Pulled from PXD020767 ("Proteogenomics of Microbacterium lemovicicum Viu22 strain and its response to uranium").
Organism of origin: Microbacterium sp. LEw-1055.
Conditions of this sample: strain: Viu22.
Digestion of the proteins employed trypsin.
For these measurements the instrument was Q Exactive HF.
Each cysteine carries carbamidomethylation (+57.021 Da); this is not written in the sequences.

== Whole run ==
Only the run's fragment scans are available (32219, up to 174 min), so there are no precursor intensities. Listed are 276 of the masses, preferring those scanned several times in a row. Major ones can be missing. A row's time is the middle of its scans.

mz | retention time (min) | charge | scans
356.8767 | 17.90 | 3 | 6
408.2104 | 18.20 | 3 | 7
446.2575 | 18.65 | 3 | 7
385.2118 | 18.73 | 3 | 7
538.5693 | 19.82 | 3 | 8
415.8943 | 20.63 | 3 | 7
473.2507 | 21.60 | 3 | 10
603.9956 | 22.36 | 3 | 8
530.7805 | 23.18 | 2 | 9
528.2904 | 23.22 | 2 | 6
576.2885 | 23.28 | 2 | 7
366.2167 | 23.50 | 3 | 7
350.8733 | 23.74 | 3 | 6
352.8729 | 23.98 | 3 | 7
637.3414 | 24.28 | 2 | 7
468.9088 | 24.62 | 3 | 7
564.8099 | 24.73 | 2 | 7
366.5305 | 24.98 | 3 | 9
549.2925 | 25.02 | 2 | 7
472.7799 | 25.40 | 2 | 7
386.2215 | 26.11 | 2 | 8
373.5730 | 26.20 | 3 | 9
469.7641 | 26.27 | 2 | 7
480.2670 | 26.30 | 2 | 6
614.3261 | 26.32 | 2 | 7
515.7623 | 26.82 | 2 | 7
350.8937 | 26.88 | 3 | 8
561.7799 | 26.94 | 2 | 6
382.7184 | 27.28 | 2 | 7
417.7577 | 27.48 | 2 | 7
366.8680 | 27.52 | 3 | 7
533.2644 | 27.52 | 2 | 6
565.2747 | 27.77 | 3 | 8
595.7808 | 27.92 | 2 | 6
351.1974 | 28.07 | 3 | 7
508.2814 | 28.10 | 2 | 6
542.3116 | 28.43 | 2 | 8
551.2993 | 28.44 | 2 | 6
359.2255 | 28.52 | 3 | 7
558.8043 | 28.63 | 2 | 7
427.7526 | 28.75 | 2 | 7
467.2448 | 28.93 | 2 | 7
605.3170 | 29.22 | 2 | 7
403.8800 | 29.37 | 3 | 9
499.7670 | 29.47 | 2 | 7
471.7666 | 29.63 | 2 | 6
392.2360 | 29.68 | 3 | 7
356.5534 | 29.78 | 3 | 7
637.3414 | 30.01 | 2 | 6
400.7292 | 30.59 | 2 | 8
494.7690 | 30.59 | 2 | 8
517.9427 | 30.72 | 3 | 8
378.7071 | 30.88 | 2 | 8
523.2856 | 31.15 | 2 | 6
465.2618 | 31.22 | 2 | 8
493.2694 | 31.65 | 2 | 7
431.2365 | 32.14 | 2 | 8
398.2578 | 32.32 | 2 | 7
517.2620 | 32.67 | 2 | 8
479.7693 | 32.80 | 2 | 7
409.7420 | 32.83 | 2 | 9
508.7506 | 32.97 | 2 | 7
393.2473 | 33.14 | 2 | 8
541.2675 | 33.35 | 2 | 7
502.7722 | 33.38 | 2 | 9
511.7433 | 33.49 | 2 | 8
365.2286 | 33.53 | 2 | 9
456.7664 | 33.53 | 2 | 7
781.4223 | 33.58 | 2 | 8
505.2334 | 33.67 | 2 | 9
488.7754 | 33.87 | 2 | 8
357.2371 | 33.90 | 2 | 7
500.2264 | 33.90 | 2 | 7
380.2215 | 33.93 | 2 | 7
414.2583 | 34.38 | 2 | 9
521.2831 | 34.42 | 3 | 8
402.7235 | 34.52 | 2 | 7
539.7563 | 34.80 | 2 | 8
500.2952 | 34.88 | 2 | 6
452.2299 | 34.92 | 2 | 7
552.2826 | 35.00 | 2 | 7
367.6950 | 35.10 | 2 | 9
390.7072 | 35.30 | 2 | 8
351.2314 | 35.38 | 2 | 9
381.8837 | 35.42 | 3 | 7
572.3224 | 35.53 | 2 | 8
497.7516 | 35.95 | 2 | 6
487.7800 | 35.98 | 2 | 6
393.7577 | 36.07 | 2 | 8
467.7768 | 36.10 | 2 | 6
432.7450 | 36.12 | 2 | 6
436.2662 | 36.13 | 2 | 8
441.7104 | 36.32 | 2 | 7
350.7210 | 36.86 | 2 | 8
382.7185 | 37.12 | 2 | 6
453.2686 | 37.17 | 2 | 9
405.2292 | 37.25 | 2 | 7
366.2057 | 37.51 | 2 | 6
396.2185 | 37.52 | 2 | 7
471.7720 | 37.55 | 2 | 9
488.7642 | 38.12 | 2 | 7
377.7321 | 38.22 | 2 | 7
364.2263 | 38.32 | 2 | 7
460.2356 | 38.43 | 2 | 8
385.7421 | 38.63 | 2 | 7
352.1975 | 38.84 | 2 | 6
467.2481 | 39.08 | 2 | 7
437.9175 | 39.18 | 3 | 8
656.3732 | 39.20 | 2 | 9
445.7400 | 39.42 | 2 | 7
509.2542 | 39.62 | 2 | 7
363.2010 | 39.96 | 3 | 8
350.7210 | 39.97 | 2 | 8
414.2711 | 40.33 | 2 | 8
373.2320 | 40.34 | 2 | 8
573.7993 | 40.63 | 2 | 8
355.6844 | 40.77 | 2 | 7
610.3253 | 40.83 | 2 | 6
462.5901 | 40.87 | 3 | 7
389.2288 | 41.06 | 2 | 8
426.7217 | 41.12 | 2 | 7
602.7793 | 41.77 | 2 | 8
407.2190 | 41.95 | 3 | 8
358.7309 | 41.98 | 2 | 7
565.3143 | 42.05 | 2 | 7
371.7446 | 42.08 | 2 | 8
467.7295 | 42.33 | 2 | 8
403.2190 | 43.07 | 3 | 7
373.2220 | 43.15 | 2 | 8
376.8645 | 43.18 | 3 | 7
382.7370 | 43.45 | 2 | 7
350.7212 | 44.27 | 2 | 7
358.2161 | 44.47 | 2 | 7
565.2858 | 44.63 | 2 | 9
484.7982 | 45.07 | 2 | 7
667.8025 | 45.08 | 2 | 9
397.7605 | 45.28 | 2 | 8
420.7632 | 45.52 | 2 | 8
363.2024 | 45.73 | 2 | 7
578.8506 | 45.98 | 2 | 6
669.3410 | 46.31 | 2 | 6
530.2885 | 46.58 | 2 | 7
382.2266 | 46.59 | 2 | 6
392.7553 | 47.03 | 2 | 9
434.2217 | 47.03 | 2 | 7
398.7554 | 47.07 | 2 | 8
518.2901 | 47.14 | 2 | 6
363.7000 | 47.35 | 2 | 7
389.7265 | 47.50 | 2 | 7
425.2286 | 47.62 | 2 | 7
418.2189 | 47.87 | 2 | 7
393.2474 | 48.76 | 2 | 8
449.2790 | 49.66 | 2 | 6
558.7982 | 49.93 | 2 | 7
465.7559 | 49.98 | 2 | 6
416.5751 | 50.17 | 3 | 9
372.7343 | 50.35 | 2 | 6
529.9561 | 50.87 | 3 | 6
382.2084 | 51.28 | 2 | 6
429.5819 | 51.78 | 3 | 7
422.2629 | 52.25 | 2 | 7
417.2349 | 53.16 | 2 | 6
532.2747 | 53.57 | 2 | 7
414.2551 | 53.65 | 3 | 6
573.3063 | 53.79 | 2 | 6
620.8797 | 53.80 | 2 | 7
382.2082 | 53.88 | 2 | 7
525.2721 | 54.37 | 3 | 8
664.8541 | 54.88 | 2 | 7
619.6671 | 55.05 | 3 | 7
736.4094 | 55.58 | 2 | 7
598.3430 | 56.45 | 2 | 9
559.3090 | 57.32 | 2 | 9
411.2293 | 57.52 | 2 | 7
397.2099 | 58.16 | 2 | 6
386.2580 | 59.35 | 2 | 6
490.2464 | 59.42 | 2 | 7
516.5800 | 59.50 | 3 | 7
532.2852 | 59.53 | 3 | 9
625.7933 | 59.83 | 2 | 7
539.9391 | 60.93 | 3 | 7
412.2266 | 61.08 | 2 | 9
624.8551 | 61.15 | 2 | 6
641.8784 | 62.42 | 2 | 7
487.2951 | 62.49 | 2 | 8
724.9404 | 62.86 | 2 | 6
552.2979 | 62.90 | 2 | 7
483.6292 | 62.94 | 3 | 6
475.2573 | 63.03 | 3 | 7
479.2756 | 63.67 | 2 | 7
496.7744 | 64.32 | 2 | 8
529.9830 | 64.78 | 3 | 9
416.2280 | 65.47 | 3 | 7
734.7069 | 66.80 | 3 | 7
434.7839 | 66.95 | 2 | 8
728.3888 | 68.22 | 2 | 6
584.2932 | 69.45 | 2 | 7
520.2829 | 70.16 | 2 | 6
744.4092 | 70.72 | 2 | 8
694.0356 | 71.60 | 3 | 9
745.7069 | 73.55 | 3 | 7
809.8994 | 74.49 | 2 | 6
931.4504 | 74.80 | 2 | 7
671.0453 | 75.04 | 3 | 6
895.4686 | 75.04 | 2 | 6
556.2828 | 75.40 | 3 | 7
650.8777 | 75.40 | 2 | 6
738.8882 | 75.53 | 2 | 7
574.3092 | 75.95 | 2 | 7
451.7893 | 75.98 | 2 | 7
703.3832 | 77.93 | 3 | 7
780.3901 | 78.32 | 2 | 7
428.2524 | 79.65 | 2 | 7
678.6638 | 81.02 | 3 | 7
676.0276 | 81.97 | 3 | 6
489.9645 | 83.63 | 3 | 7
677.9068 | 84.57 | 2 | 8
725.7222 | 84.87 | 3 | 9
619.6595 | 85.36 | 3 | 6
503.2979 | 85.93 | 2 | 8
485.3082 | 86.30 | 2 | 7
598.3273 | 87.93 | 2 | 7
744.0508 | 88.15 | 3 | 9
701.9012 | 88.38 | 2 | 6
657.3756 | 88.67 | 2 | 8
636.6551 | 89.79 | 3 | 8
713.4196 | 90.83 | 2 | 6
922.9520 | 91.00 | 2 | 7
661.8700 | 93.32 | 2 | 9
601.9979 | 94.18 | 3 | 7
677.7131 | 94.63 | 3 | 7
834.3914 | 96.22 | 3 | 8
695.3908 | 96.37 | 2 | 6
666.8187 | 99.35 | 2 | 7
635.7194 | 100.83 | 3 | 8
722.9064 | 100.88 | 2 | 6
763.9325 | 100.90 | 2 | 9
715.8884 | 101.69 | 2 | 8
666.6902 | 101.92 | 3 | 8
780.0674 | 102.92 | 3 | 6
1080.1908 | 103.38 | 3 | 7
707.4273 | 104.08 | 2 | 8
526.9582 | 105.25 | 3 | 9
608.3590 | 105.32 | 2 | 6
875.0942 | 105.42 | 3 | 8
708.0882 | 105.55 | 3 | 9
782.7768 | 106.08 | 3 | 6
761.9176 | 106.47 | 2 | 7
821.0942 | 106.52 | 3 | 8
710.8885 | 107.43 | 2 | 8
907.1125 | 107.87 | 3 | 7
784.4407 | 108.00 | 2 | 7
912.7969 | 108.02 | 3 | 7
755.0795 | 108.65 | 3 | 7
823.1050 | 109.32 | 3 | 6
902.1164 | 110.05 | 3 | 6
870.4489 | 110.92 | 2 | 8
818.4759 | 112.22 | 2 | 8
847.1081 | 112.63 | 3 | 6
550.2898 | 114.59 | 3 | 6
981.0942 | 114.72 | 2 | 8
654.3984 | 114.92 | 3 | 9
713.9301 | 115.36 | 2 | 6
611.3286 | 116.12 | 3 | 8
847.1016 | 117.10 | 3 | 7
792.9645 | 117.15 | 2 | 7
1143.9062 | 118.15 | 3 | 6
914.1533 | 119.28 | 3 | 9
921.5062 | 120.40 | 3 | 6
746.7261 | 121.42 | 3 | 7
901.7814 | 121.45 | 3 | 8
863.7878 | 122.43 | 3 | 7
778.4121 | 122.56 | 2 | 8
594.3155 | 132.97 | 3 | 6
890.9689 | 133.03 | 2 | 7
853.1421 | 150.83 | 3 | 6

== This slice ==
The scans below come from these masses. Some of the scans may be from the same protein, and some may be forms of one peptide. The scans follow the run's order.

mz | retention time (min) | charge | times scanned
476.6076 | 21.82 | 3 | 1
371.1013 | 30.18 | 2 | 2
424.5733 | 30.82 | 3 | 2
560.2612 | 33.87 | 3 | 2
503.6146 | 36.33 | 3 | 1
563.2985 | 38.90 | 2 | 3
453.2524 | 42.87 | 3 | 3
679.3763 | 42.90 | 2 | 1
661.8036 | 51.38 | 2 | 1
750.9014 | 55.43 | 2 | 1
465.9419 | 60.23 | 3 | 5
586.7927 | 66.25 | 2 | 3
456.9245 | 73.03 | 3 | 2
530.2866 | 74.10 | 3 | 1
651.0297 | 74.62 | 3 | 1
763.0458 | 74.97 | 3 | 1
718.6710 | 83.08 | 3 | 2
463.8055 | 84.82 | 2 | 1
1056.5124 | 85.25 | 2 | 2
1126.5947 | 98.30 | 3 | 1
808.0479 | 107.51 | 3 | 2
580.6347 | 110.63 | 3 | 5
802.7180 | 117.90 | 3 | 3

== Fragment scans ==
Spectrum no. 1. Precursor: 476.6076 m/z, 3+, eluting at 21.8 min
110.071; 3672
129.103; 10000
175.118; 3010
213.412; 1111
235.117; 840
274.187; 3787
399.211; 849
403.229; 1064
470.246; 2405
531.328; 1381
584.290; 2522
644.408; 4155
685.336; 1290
Leading candidate: RNQANTVLKEVR
Confidence in the match: confident, 99%
Protein: Translation initiation factor IF-3 (infC, A0A4Y3QKJ4, Microbacterium testaceum)
Peak identities: 644.408 [y5] | 274.187 [y2] | 175.118 [y1] | 584.290 [b5] | 470.246 [b4] | 531.328 [y4] | 685.336 [b6] | 403.229 [y3] | 399.211 [b3]

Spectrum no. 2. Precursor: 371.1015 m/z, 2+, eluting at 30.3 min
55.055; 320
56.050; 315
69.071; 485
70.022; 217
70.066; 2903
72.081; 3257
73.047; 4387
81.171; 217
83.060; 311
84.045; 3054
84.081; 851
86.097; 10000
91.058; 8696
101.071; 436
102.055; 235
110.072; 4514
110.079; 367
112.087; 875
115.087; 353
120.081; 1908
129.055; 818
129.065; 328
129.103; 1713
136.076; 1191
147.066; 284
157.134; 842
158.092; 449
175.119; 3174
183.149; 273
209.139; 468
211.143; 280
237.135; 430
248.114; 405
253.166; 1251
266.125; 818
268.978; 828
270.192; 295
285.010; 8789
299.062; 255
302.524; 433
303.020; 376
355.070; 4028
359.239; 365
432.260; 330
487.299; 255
Leading candidate: no confident match

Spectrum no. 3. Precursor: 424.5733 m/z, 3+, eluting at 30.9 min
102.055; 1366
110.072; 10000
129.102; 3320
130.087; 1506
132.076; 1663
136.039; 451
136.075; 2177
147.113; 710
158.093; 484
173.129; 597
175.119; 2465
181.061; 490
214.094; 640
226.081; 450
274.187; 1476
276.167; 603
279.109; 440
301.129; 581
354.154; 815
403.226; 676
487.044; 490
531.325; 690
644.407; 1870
Compared with scan 1, the neutral mass is about 156.10 Da lighter. Shared peaks include that scan's y1, y2, y3, y4 and y5.
Leading candidate: NQANTVLKEVR
Confidence in the match: confident, 99%
Protein: Translation initiation factor IF-3 (infC, A0A4Y3QKJ4, Microbacterium testaceum)
Peak identities: 175.119 [y1] | 644.407 [y5] | 274.187 [y2] | 102.055 [imm E] | 531.325 [y4] | 403.226 [y3] | 158.093 [y1-NH3] | 226.081 [b2-NH3]

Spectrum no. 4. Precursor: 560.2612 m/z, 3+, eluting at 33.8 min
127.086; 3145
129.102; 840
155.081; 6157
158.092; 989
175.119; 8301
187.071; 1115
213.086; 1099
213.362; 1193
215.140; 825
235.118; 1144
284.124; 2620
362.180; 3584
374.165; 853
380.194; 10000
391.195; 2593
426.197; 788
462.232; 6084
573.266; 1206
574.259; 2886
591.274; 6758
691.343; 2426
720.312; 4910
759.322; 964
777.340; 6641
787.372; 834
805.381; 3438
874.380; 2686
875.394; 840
Leading candidate: ELHPDVNPGEEASER
Confidence in the match: confident, 99%
Peak identities: 380.194 [b3] | 175.119 [y1] | 591.274 [y5] | 777.340 [y7] | 155.081 [internal PG] | 462.232 [y4] | 720.312 [y6] | 362.180 [b3-H2O] | 805.381 [b7] | 127.086 [internal PG-CO] | 574.259 [b5-H2O] | 284.124 [internal PGE] | 391.195 [y3] | 691.343 [b6] | 573.266 [y5-H2O] | 235.118 [internal HP] | 187.071 [internal GE] | 213.086 [internal PD] | 158.092 [y1-NH3] | 759.322 [y7-H2O] | 374.165 [y3-NH3] | 787.372 [b7-H2O] | 215.140 [a2] | 426.197 [internal PDVN]

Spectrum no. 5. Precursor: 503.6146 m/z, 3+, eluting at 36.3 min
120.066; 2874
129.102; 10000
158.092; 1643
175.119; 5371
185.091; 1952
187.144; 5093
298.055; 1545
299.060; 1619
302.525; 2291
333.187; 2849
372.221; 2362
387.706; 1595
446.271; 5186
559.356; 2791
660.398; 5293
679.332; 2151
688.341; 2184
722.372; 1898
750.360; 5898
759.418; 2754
Leading candidate: AHREGGAAVTLLSAR
Confidence in the match: confident, 99%
Peak identities: 750.360 [b8] | 175.119 [y1] | 660.398 [y6] | 446.271 [y4] | 333.187 [y3] | 559.356 [y5] | 679.332 [b7] | 722.372 [a8] | 158.092 [y1-NH3]

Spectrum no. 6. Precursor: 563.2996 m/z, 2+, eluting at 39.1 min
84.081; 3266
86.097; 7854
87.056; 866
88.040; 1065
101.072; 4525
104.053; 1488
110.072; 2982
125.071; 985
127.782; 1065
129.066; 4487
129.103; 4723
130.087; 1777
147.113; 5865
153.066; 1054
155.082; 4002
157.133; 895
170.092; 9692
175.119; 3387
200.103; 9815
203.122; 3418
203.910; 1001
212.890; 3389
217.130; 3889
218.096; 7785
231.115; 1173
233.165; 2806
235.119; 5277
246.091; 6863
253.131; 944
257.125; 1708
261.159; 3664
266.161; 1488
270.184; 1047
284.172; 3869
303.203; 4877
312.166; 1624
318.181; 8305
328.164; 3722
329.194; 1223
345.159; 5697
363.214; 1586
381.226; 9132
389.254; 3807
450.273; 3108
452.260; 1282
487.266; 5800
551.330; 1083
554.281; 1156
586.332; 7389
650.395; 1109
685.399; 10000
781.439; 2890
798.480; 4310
Leading candidate: NMVMVVAPHK
Confidence in the match: confident, 99%
Protein: Translation initiation factor IF-3 (infC, A0A4Y3QKJ4, Microbacterium testaceum)
Peak identities: 381.226 [y3] | 218.096 [a2] | 246.091 [b2] | 147.113 [y1] | 345.159 [b3] | 129.103 [y1-H2O] | 284.172 [y2] | 84.081 [imm K-NH3] | 110.072 [imm H] | 781.439 [y7] | 130.087 [y1-NH3] | 363.214 [y3-H2O] | 104.053 [imm M] | 266.161 [y2-H2O] | 452.260 [y4] | 650.395 [y6] | 551.330 [y5] | 270.184 [internal VVA] | 87.056 [a1]
Likely also present: AGAQIVVGTPGR/2 at m/z 563.32, with 129.066 [b2] | 175.119 [y1] | 200.103 [b3] | 328.164 [b4] | 329.194 [y3] | 487.266 [y5] | 586.332 [y6] | 685.399 [y7] | 798.480 [y8]

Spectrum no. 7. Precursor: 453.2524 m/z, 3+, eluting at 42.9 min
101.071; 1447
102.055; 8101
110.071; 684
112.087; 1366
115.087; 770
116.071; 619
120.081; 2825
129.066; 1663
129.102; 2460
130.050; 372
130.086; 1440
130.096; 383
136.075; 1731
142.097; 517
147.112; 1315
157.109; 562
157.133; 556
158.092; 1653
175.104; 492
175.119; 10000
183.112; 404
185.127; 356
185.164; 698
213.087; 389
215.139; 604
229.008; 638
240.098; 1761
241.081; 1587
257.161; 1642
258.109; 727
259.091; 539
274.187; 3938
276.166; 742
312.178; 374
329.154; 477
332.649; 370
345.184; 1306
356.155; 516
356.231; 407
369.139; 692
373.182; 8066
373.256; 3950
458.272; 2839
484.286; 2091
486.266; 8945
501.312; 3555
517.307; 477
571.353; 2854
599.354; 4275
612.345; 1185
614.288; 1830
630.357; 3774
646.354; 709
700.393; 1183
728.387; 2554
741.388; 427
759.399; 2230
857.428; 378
Leading candidate: RSELLEEQVVR
Confidence in the match: confident, 99%
Peak identities: 175.119 [y1] | 486.266 [b4] | 102.055 [imm E] | 373.182 [b3] | 599.354 [b5] | 373.256 [y3] | 274.187 [y2] | 630.357 [y5] | 501.312 [y4] | 571.353 [a5] | 458.272 [a4] | 728.387 [b6] | 759.399 [y6] | 484.286 [y4-NH3] | 240.098 [internal EQ-H2O] | 158.092 [y1-NH3] | 257.161 [y2-NH3] | 241.081 [internal EE-H2O] | 101.071 [imm Q] | 112.087 [imm R-NH3] | 345.184 [a3] | 612.345 [y5-H2O] | 700.393 [a6] | 258.109 [internal EQ] | 157.109 [y1-H2O] | 259.091 [internal EE] | 356.155 [b3-NH3] | 741.388 [y6-H2O] | 356.231 [y3-NH3] | 857.428 [b7]
Likely also present: RGDIDGVEQLTR/3 at m/z 453.57, with 276.166 [y2] | 329.154 [b3] | 517.307 [y4] | 614.288 [b6] | 646.354 [y5]

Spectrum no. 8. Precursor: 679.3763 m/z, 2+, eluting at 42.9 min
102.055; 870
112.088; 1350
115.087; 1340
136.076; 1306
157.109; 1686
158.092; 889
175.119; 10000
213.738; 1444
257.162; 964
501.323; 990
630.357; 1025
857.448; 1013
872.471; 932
The same neutral mass as scan 7, in a different charge state and at about the same time. Shared peaks include that scan's b7, y1, y4 and y5.
Leading candidate: RSELLEEQVVR
Confidence in the match: fairly confident, 90%
Peak identities: 175.119 [y1] | 157.109 [y1-H2O] | 112.088 [imm R-NH3] | 630.357 [y5] | 857.448 [b7] | 501.323 [y4] | 257.162 [y2-NH3] | 872.471 [y7] | 158.092 [y1-NH3] | 102.055 [imm E]

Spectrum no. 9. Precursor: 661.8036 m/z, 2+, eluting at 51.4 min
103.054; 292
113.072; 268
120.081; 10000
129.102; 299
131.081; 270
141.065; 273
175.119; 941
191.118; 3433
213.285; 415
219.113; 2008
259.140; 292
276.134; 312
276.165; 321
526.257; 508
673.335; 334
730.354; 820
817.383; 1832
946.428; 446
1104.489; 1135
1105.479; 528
Leading candidate: FAGTESGFSYTR
Confidence in the match: confident, 99%
Peak identities: 120.081 [imm F] | 191.118 [a2] | 219.113 [b2] | 817.383 [y7] | 1104.489 [y10] | 175.119 [y1] | 730.354 [y6] | 526.257 [y4] | 946.428 [y8] | 673.335 [y5] | 276.165 [y2] | 276.134 [b3] | 259.140 [y2-NH3]

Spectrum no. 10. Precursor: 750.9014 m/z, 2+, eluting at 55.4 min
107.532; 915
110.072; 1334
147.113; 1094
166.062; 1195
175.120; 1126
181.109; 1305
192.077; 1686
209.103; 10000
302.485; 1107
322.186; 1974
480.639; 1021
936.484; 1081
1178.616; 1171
Leading candidate: AHLELGGNSAYIVR picked at isotope +1
Confidence in the match: fairly confident, 90%
Peak identities: 209.103 [b2] | 322.186 [b3] | 110.072 [imm H] | 181.109 [a2] | 1178.616 [y11] | 175.120 [y1] | 936.484 [y9]

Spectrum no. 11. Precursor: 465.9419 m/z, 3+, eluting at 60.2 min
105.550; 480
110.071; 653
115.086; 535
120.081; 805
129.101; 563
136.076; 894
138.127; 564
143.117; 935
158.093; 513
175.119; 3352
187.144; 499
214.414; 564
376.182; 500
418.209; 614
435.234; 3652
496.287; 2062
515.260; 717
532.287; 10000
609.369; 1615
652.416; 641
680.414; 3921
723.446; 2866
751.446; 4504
Leading candidate: IRPEIAALPPYR
Confidence in the match: confident, 99%
Peak identities: 532.287 [y4] | 751.446 [b7] | 680.414 [b6] | 435.234 [y3] | 175.119 [y1] | 723.446 [a7] | 496.287 [b4] | 609.369 [b5] | 136.076 [imm Y] | 515.260 [y4-NH3] | 652.416 [a6] | 418.209 [y3-NH3] | 158.093 [y1-NH3]

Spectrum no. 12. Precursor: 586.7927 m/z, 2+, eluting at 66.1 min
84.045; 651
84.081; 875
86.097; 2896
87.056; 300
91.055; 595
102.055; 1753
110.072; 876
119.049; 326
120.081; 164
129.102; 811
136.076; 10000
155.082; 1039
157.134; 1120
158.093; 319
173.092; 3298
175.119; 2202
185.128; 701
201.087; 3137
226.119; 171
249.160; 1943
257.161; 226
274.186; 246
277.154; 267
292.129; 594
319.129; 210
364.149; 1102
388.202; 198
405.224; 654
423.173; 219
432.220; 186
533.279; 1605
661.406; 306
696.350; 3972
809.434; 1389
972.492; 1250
Leading candidate: AEYIYQMVR
Confidence in the match: confident, 99%
Peak identities: 136.076 [imm Y] | 696.350 [y5] | 173.092 [a2] | 201.087 [b2] | 86.097 [imm L/I] | 175.119 [y1] | 249.160 [internal YI-CO] | 102.055 [imm E] | 533.279 [y4] | 809.434 [y6] | 972.492 [y7] | 364.149 [b3] | 405.224 [y3] | 84.045 [imm E-H2O] | 292.129 [internal YQ] | 158.093 [y1-NH3] | 277.154 [internal YI] | 274.186 [y2] | 257.161 [y2-NH3] | 388.202 [y3-NH3]

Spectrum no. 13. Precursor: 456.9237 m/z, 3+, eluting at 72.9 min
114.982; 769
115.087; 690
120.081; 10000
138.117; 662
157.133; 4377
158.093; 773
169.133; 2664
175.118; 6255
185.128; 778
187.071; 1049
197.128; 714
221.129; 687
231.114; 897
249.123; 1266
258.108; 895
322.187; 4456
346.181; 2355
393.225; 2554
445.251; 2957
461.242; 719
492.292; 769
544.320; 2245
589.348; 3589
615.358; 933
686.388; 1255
Leading candidate: ALDAAIQAAVVGNR
Confidence in the match: confident, 99%
Peak identities: 175.118 [y1] | 157.133 [a2] | 445.251 [y4] | 346.181 [y3] | 544.320 [y5] | 686.388 [y7] | 187.071 [internal DA] | 615.358 [y6] | 258.108 [internal DAA] | 185.128 [b2] | 158.093 [y1-NH3]

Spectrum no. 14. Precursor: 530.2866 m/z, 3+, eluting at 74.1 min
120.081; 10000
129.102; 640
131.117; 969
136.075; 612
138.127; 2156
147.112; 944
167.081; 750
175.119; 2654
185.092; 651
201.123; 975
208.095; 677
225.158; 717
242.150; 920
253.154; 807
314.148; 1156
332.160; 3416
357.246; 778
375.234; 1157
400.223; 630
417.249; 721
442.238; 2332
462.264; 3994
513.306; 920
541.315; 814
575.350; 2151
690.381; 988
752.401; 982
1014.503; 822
Leading candidate: IGRDVPGGFDLSSLR
Confidence in the match: confident, 99%
Peak identities: 120.081 [imm F] | 462.264 [y4] | 175.119 [y1] | 442.238 [b4] | 575.350 [y5] | 375.234 [y3] | 690.381 [y6] | 752.401 [b8] | 201.123 [internal LS] | 1014.503 [b10] | 541.315 [b5]

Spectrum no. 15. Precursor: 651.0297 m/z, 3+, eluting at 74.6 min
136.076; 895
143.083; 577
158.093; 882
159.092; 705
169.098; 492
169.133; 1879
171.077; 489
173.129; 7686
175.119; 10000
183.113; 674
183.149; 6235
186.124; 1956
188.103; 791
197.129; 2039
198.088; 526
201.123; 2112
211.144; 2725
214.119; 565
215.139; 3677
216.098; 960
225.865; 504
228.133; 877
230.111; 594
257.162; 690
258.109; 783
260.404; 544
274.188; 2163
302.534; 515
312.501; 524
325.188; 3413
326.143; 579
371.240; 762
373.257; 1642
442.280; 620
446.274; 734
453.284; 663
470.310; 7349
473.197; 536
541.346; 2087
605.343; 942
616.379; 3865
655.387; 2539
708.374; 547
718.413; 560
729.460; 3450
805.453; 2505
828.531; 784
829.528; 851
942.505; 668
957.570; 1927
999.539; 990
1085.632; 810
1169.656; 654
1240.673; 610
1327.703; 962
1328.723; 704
Leading candidate: TVPLNVSAGLGHSIYAPVR
Confidence in the match: confident, 99%
Protein: Metallophosphatase (DC432_15265, A0A2T7W0A2, Microbacterium testaceum)
Peak identities: 175.119 [y1] | 173.129 [a2] | 325.188 [internal PLN] | 805.453 [y7] | 274.188 [y2] | 201.123 [b2] | 186.124 [y3^2] | 999.539 [y9] | 1327.703 [y13] | 605.343 [y5] | 136.076 [imm Y] | 158.093 [y1-NH3] | 228.133 [internal GLG] | 371.240 [y3] | 1328.723 [b14-H2O] | 257.162 [y2-NH3] | 183.113 [b2-H2O] | 942.505 [y8] | 1169.656 [y11] | 442.280 [y4] | 1240.673 [y12] | 718.413 [y6]
Likely also present: NTQEVIGLALSR/2 at m/z 650.86, with 216.098 [b2] | 446.274 [y4] | 473.197 [b4] | 616.379 [y6] | 729.460 [y7] | 828.531 [y8] | 957.570 [y9] | 1085.632 [y10]

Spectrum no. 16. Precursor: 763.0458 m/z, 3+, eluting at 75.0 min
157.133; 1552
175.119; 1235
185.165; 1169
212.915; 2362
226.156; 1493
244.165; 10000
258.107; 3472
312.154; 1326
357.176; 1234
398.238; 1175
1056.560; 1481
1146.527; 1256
Leading candidate: AGEVVQAVTTANPSDGFNDAVPK
Confidence in the match: tentative, 60%
Peak identities: 244.165 [y2] | 258.107 [b3] | 226.156 [y2-H2O] | 1146.527 [y11] | 357.176 [b4] | 398.238 [internal VVQA]

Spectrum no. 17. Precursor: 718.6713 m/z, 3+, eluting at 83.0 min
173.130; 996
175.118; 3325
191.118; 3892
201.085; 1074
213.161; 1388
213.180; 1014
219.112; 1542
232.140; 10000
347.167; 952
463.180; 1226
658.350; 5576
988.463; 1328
Leading candidate: FAEDVAEFGTVESNPTIDGR
Confidence in the match: fairly confident, 90%
Protein: Translation initiation factor IF-3 (infC, A0A4Y3QKJ4, Microbacterium testaceum)
Peak identities: 232.140 [y2] | 658.350 [y6] | 191.118 [a2] | 175.118 [y1] | 219.112 [b2] | 988.463 [y9] | 463.180 [b4] | 201.085 [internal AE] | 347.167 [y3]

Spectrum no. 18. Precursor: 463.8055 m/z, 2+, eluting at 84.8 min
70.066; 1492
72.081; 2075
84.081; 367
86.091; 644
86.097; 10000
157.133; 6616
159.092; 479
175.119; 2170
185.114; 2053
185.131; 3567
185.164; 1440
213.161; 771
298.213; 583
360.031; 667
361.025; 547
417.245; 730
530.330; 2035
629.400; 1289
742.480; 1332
Leading candidate: ALLVLLER
Confidence in the match: confident, 99%
Protein: L-threonine dehydratase catabolic TdcB (DC432_12350, A0A2T7WA78, Microbacterium testaceum)
Peak identities: 86.097 [imm L/I] | 157.133 [a2] | 185.131 [b2] | 175.119 [y1] | 72.081 [imm V] | 530.330 [y4] | 185.164 [internal LV-CO] | 742.480 [y6] | 629.400 [y5] | 213.161 [internal LV] | 417.245 [y3] | 298.213 [b3]

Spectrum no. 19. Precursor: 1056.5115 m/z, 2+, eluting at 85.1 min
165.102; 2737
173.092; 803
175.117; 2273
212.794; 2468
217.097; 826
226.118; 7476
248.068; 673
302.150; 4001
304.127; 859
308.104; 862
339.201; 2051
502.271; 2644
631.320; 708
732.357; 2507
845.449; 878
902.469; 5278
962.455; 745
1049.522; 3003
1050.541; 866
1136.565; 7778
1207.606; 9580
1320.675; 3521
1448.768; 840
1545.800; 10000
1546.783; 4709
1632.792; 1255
Leading candidate: ATFCSPQIASFGLTEQQAR
Confidence in the match: confident, 99%
Peak identities: 1545.800 [y14] | 1207.606 [y11] | 1136.565 [y10] | 226.118 [internal PQ] | 902.469 [y8] | 302.150 [b3-H2O] | 1320.675 [y12] | 1049.522 [y9] | 502.271 [y4] | 732.357 [y6] | 175.117 [y1] | 339.201 [internal PQI] | 845.449 [y7] | 308.104 [internal FC] | 1448.768 [y13] | 173.092 [b2] | 631.320 [y5] | 248.068 [internal CS]

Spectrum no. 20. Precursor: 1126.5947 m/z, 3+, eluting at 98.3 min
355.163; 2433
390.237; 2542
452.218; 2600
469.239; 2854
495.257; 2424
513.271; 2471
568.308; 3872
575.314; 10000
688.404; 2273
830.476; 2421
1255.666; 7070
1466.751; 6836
Leading candidate: QVTASVPTNTVIISATVNDPNPEQAAAIANSVGK
Confidence in the match: tentative, 60%
Peak identities: 575.314 [y6] | 1255.666 [y13] | 1466.751 [y15] | 568.308 [b6-H2O] | 469.239 [b5-H2O] | 390.237 [y4] | 513.271 [internal PTNTV] | 355.163 [internal PEQ] | 830.476 [y9] | 688.404 [y7]

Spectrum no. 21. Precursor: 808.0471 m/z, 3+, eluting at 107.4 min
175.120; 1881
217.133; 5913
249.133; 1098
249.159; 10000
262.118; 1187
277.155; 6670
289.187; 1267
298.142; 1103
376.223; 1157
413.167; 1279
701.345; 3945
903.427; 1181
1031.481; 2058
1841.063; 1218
Leading candidate: YIVFNFDTM[+15.9949]PFGATTPEADAAK
Confidence in the match: fairly confident, 90%
Peak identities: 249.159 [a2] | 277.155 [b2] | 701.345 [y7] | 413.167 [internal PEAD] | 289.187 [y3] | 262.118 [internal FN] | 376.223 [b3] | 298.142 [internal PEA]

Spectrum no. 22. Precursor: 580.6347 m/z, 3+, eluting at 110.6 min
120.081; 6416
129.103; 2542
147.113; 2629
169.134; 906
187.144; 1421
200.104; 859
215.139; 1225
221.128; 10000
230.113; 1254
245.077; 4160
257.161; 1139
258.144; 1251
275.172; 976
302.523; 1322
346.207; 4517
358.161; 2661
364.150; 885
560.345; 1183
Leading candidate: TFDELMTLTQTIAQK
Confidence in the match: fairly confident, 90%
Peak identities: 221.128 [a2] | 120.081 [imm F] | 346.207 [y3] | 245.077 [internal DE] | 358.161 [internal DEL] | 147.113 [y1] | 129.103 [y1-H2O] | 187.144 [internal TL-CO] | 230.113 [internal TQ] | 258.144 [y2-NH3] | 215.139 [internal TL] | 560.345 [y5] | 257.161 [y2-H2O] | 275.172 [y2] | 364.150 [b3] | 200.104 [internal AQ]

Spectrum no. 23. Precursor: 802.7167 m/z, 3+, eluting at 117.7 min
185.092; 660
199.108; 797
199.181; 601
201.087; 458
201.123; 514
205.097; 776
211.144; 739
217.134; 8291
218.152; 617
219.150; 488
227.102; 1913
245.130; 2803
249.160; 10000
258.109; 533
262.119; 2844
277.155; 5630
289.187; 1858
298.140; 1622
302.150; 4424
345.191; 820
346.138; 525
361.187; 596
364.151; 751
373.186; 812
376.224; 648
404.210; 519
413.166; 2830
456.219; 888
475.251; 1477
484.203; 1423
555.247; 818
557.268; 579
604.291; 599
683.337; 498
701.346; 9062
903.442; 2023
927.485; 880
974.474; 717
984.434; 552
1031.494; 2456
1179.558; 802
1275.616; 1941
Relative to scan 21, this peptide measures about 15.99 Da lighter. Shared peaks include scan 21's b2, b3, y3 and y7.
Leading candidate: YIVFNFDTMPFGATTPEADAAK
Confidence in the match: confident, 99%
Peak identities: 249.160 [a2] | 701.346 [y7] | 217.134 [internal PF-CO] | 277.155 [b2] | 302.150 [internal PFG] | 262.119 [internal FN] | 413.166 [internal PEAD] | 245.130 [internal PF] | 1031.494 [y11] | 903.442 [y9] | 1275.616 [y13] | 227.102 [internal PE] | 289.187 [y3] | 298.140 [internal PEA] | 475.251 [y5] | 484.203 [internal PEADA] | 373.186 [internal PFGA] | 199.108 [internal TP] | 205.097 [internal FG] | 364.151 [internal FDT] | 974.474 [y10] | 376.224 [b3] | 218.152 [y2] | 604.291 [y6] | 361.187 [internal VFN] | 258.109 [internal ADA] | 346.138 [internal FDT-H2O] | 404.210 [y4] | 201.123 [y2-NH3] | 683.337 [y7-H2O] | 201.087 [internal EA]

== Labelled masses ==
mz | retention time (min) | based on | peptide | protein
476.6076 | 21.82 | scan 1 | RNQANTVLKEVR | infC
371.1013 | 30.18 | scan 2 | unassigned | -
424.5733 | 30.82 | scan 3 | NQANTVLKEVR | infC
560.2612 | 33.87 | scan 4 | ELHPDVNPGEEASER | -
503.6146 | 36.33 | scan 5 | AHREGGAAVTLLSAR | -
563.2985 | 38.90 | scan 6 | NMVMVVAPHK | infC
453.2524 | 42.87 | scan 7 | RSELLEEQVVR | -
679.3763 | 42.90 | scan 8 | RSELLEEQVVR | -
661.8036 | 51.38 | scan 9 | FAGTESGFSYTR | -
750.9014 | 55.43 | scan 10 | AHLELGGNSAYIVR picked at isotope +1 | -
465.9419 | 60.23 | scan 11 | IRPEIAALPPYR | -
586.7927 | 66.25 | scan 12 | AEYIYQMVR | -
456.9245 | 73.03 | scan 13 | ALDAAIQAAVVGNR | -
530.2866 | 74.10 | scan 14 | IGRDVPGGFDLSSLR | -
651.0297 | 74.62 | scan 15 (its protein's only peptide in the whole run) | TVPLNVSAGLGHSIYAPVR | Metallophosphatase (A0A2T7W0A2) (rests on one peptide)
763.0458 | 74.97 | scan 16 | AGEVVQAVTTANPSDGFNDAVPK (uncertain) | -
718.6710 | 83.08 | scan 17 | FAEDVAEFGTVESNPTIDGR | infC
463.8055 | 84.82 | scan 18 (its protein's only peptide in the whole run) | ALLVLLER | L-threonine dehydratase catabolic TdcB (A0A2T7WA78) (rests on one peptide)
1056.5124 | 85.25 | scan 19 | ATFCSPQIASFGLTEQQAR | -
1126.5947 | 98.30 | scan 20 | QVTASVPTNTVIISATVNDPNPEQAAAIANSVGK (uncertain) | -
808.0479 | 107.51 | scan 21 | YIVFNFDTM[+15.9949]PFGATTPEADAAK | -
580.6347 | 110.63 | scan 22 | TFDELMTLTQTIAQK | -
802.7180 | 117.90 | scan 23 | YIVFNFDTMPFGATTPEADAAK | -

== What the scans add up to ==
- Scans 1, 3, 6 and 17: 4 peptides of Translation initiation factor IF-3 (infC, A0A4Y3QKJ4, Microbacterium testaceum). These scans cover residues 102-113 and 164-193 of its 233 residues.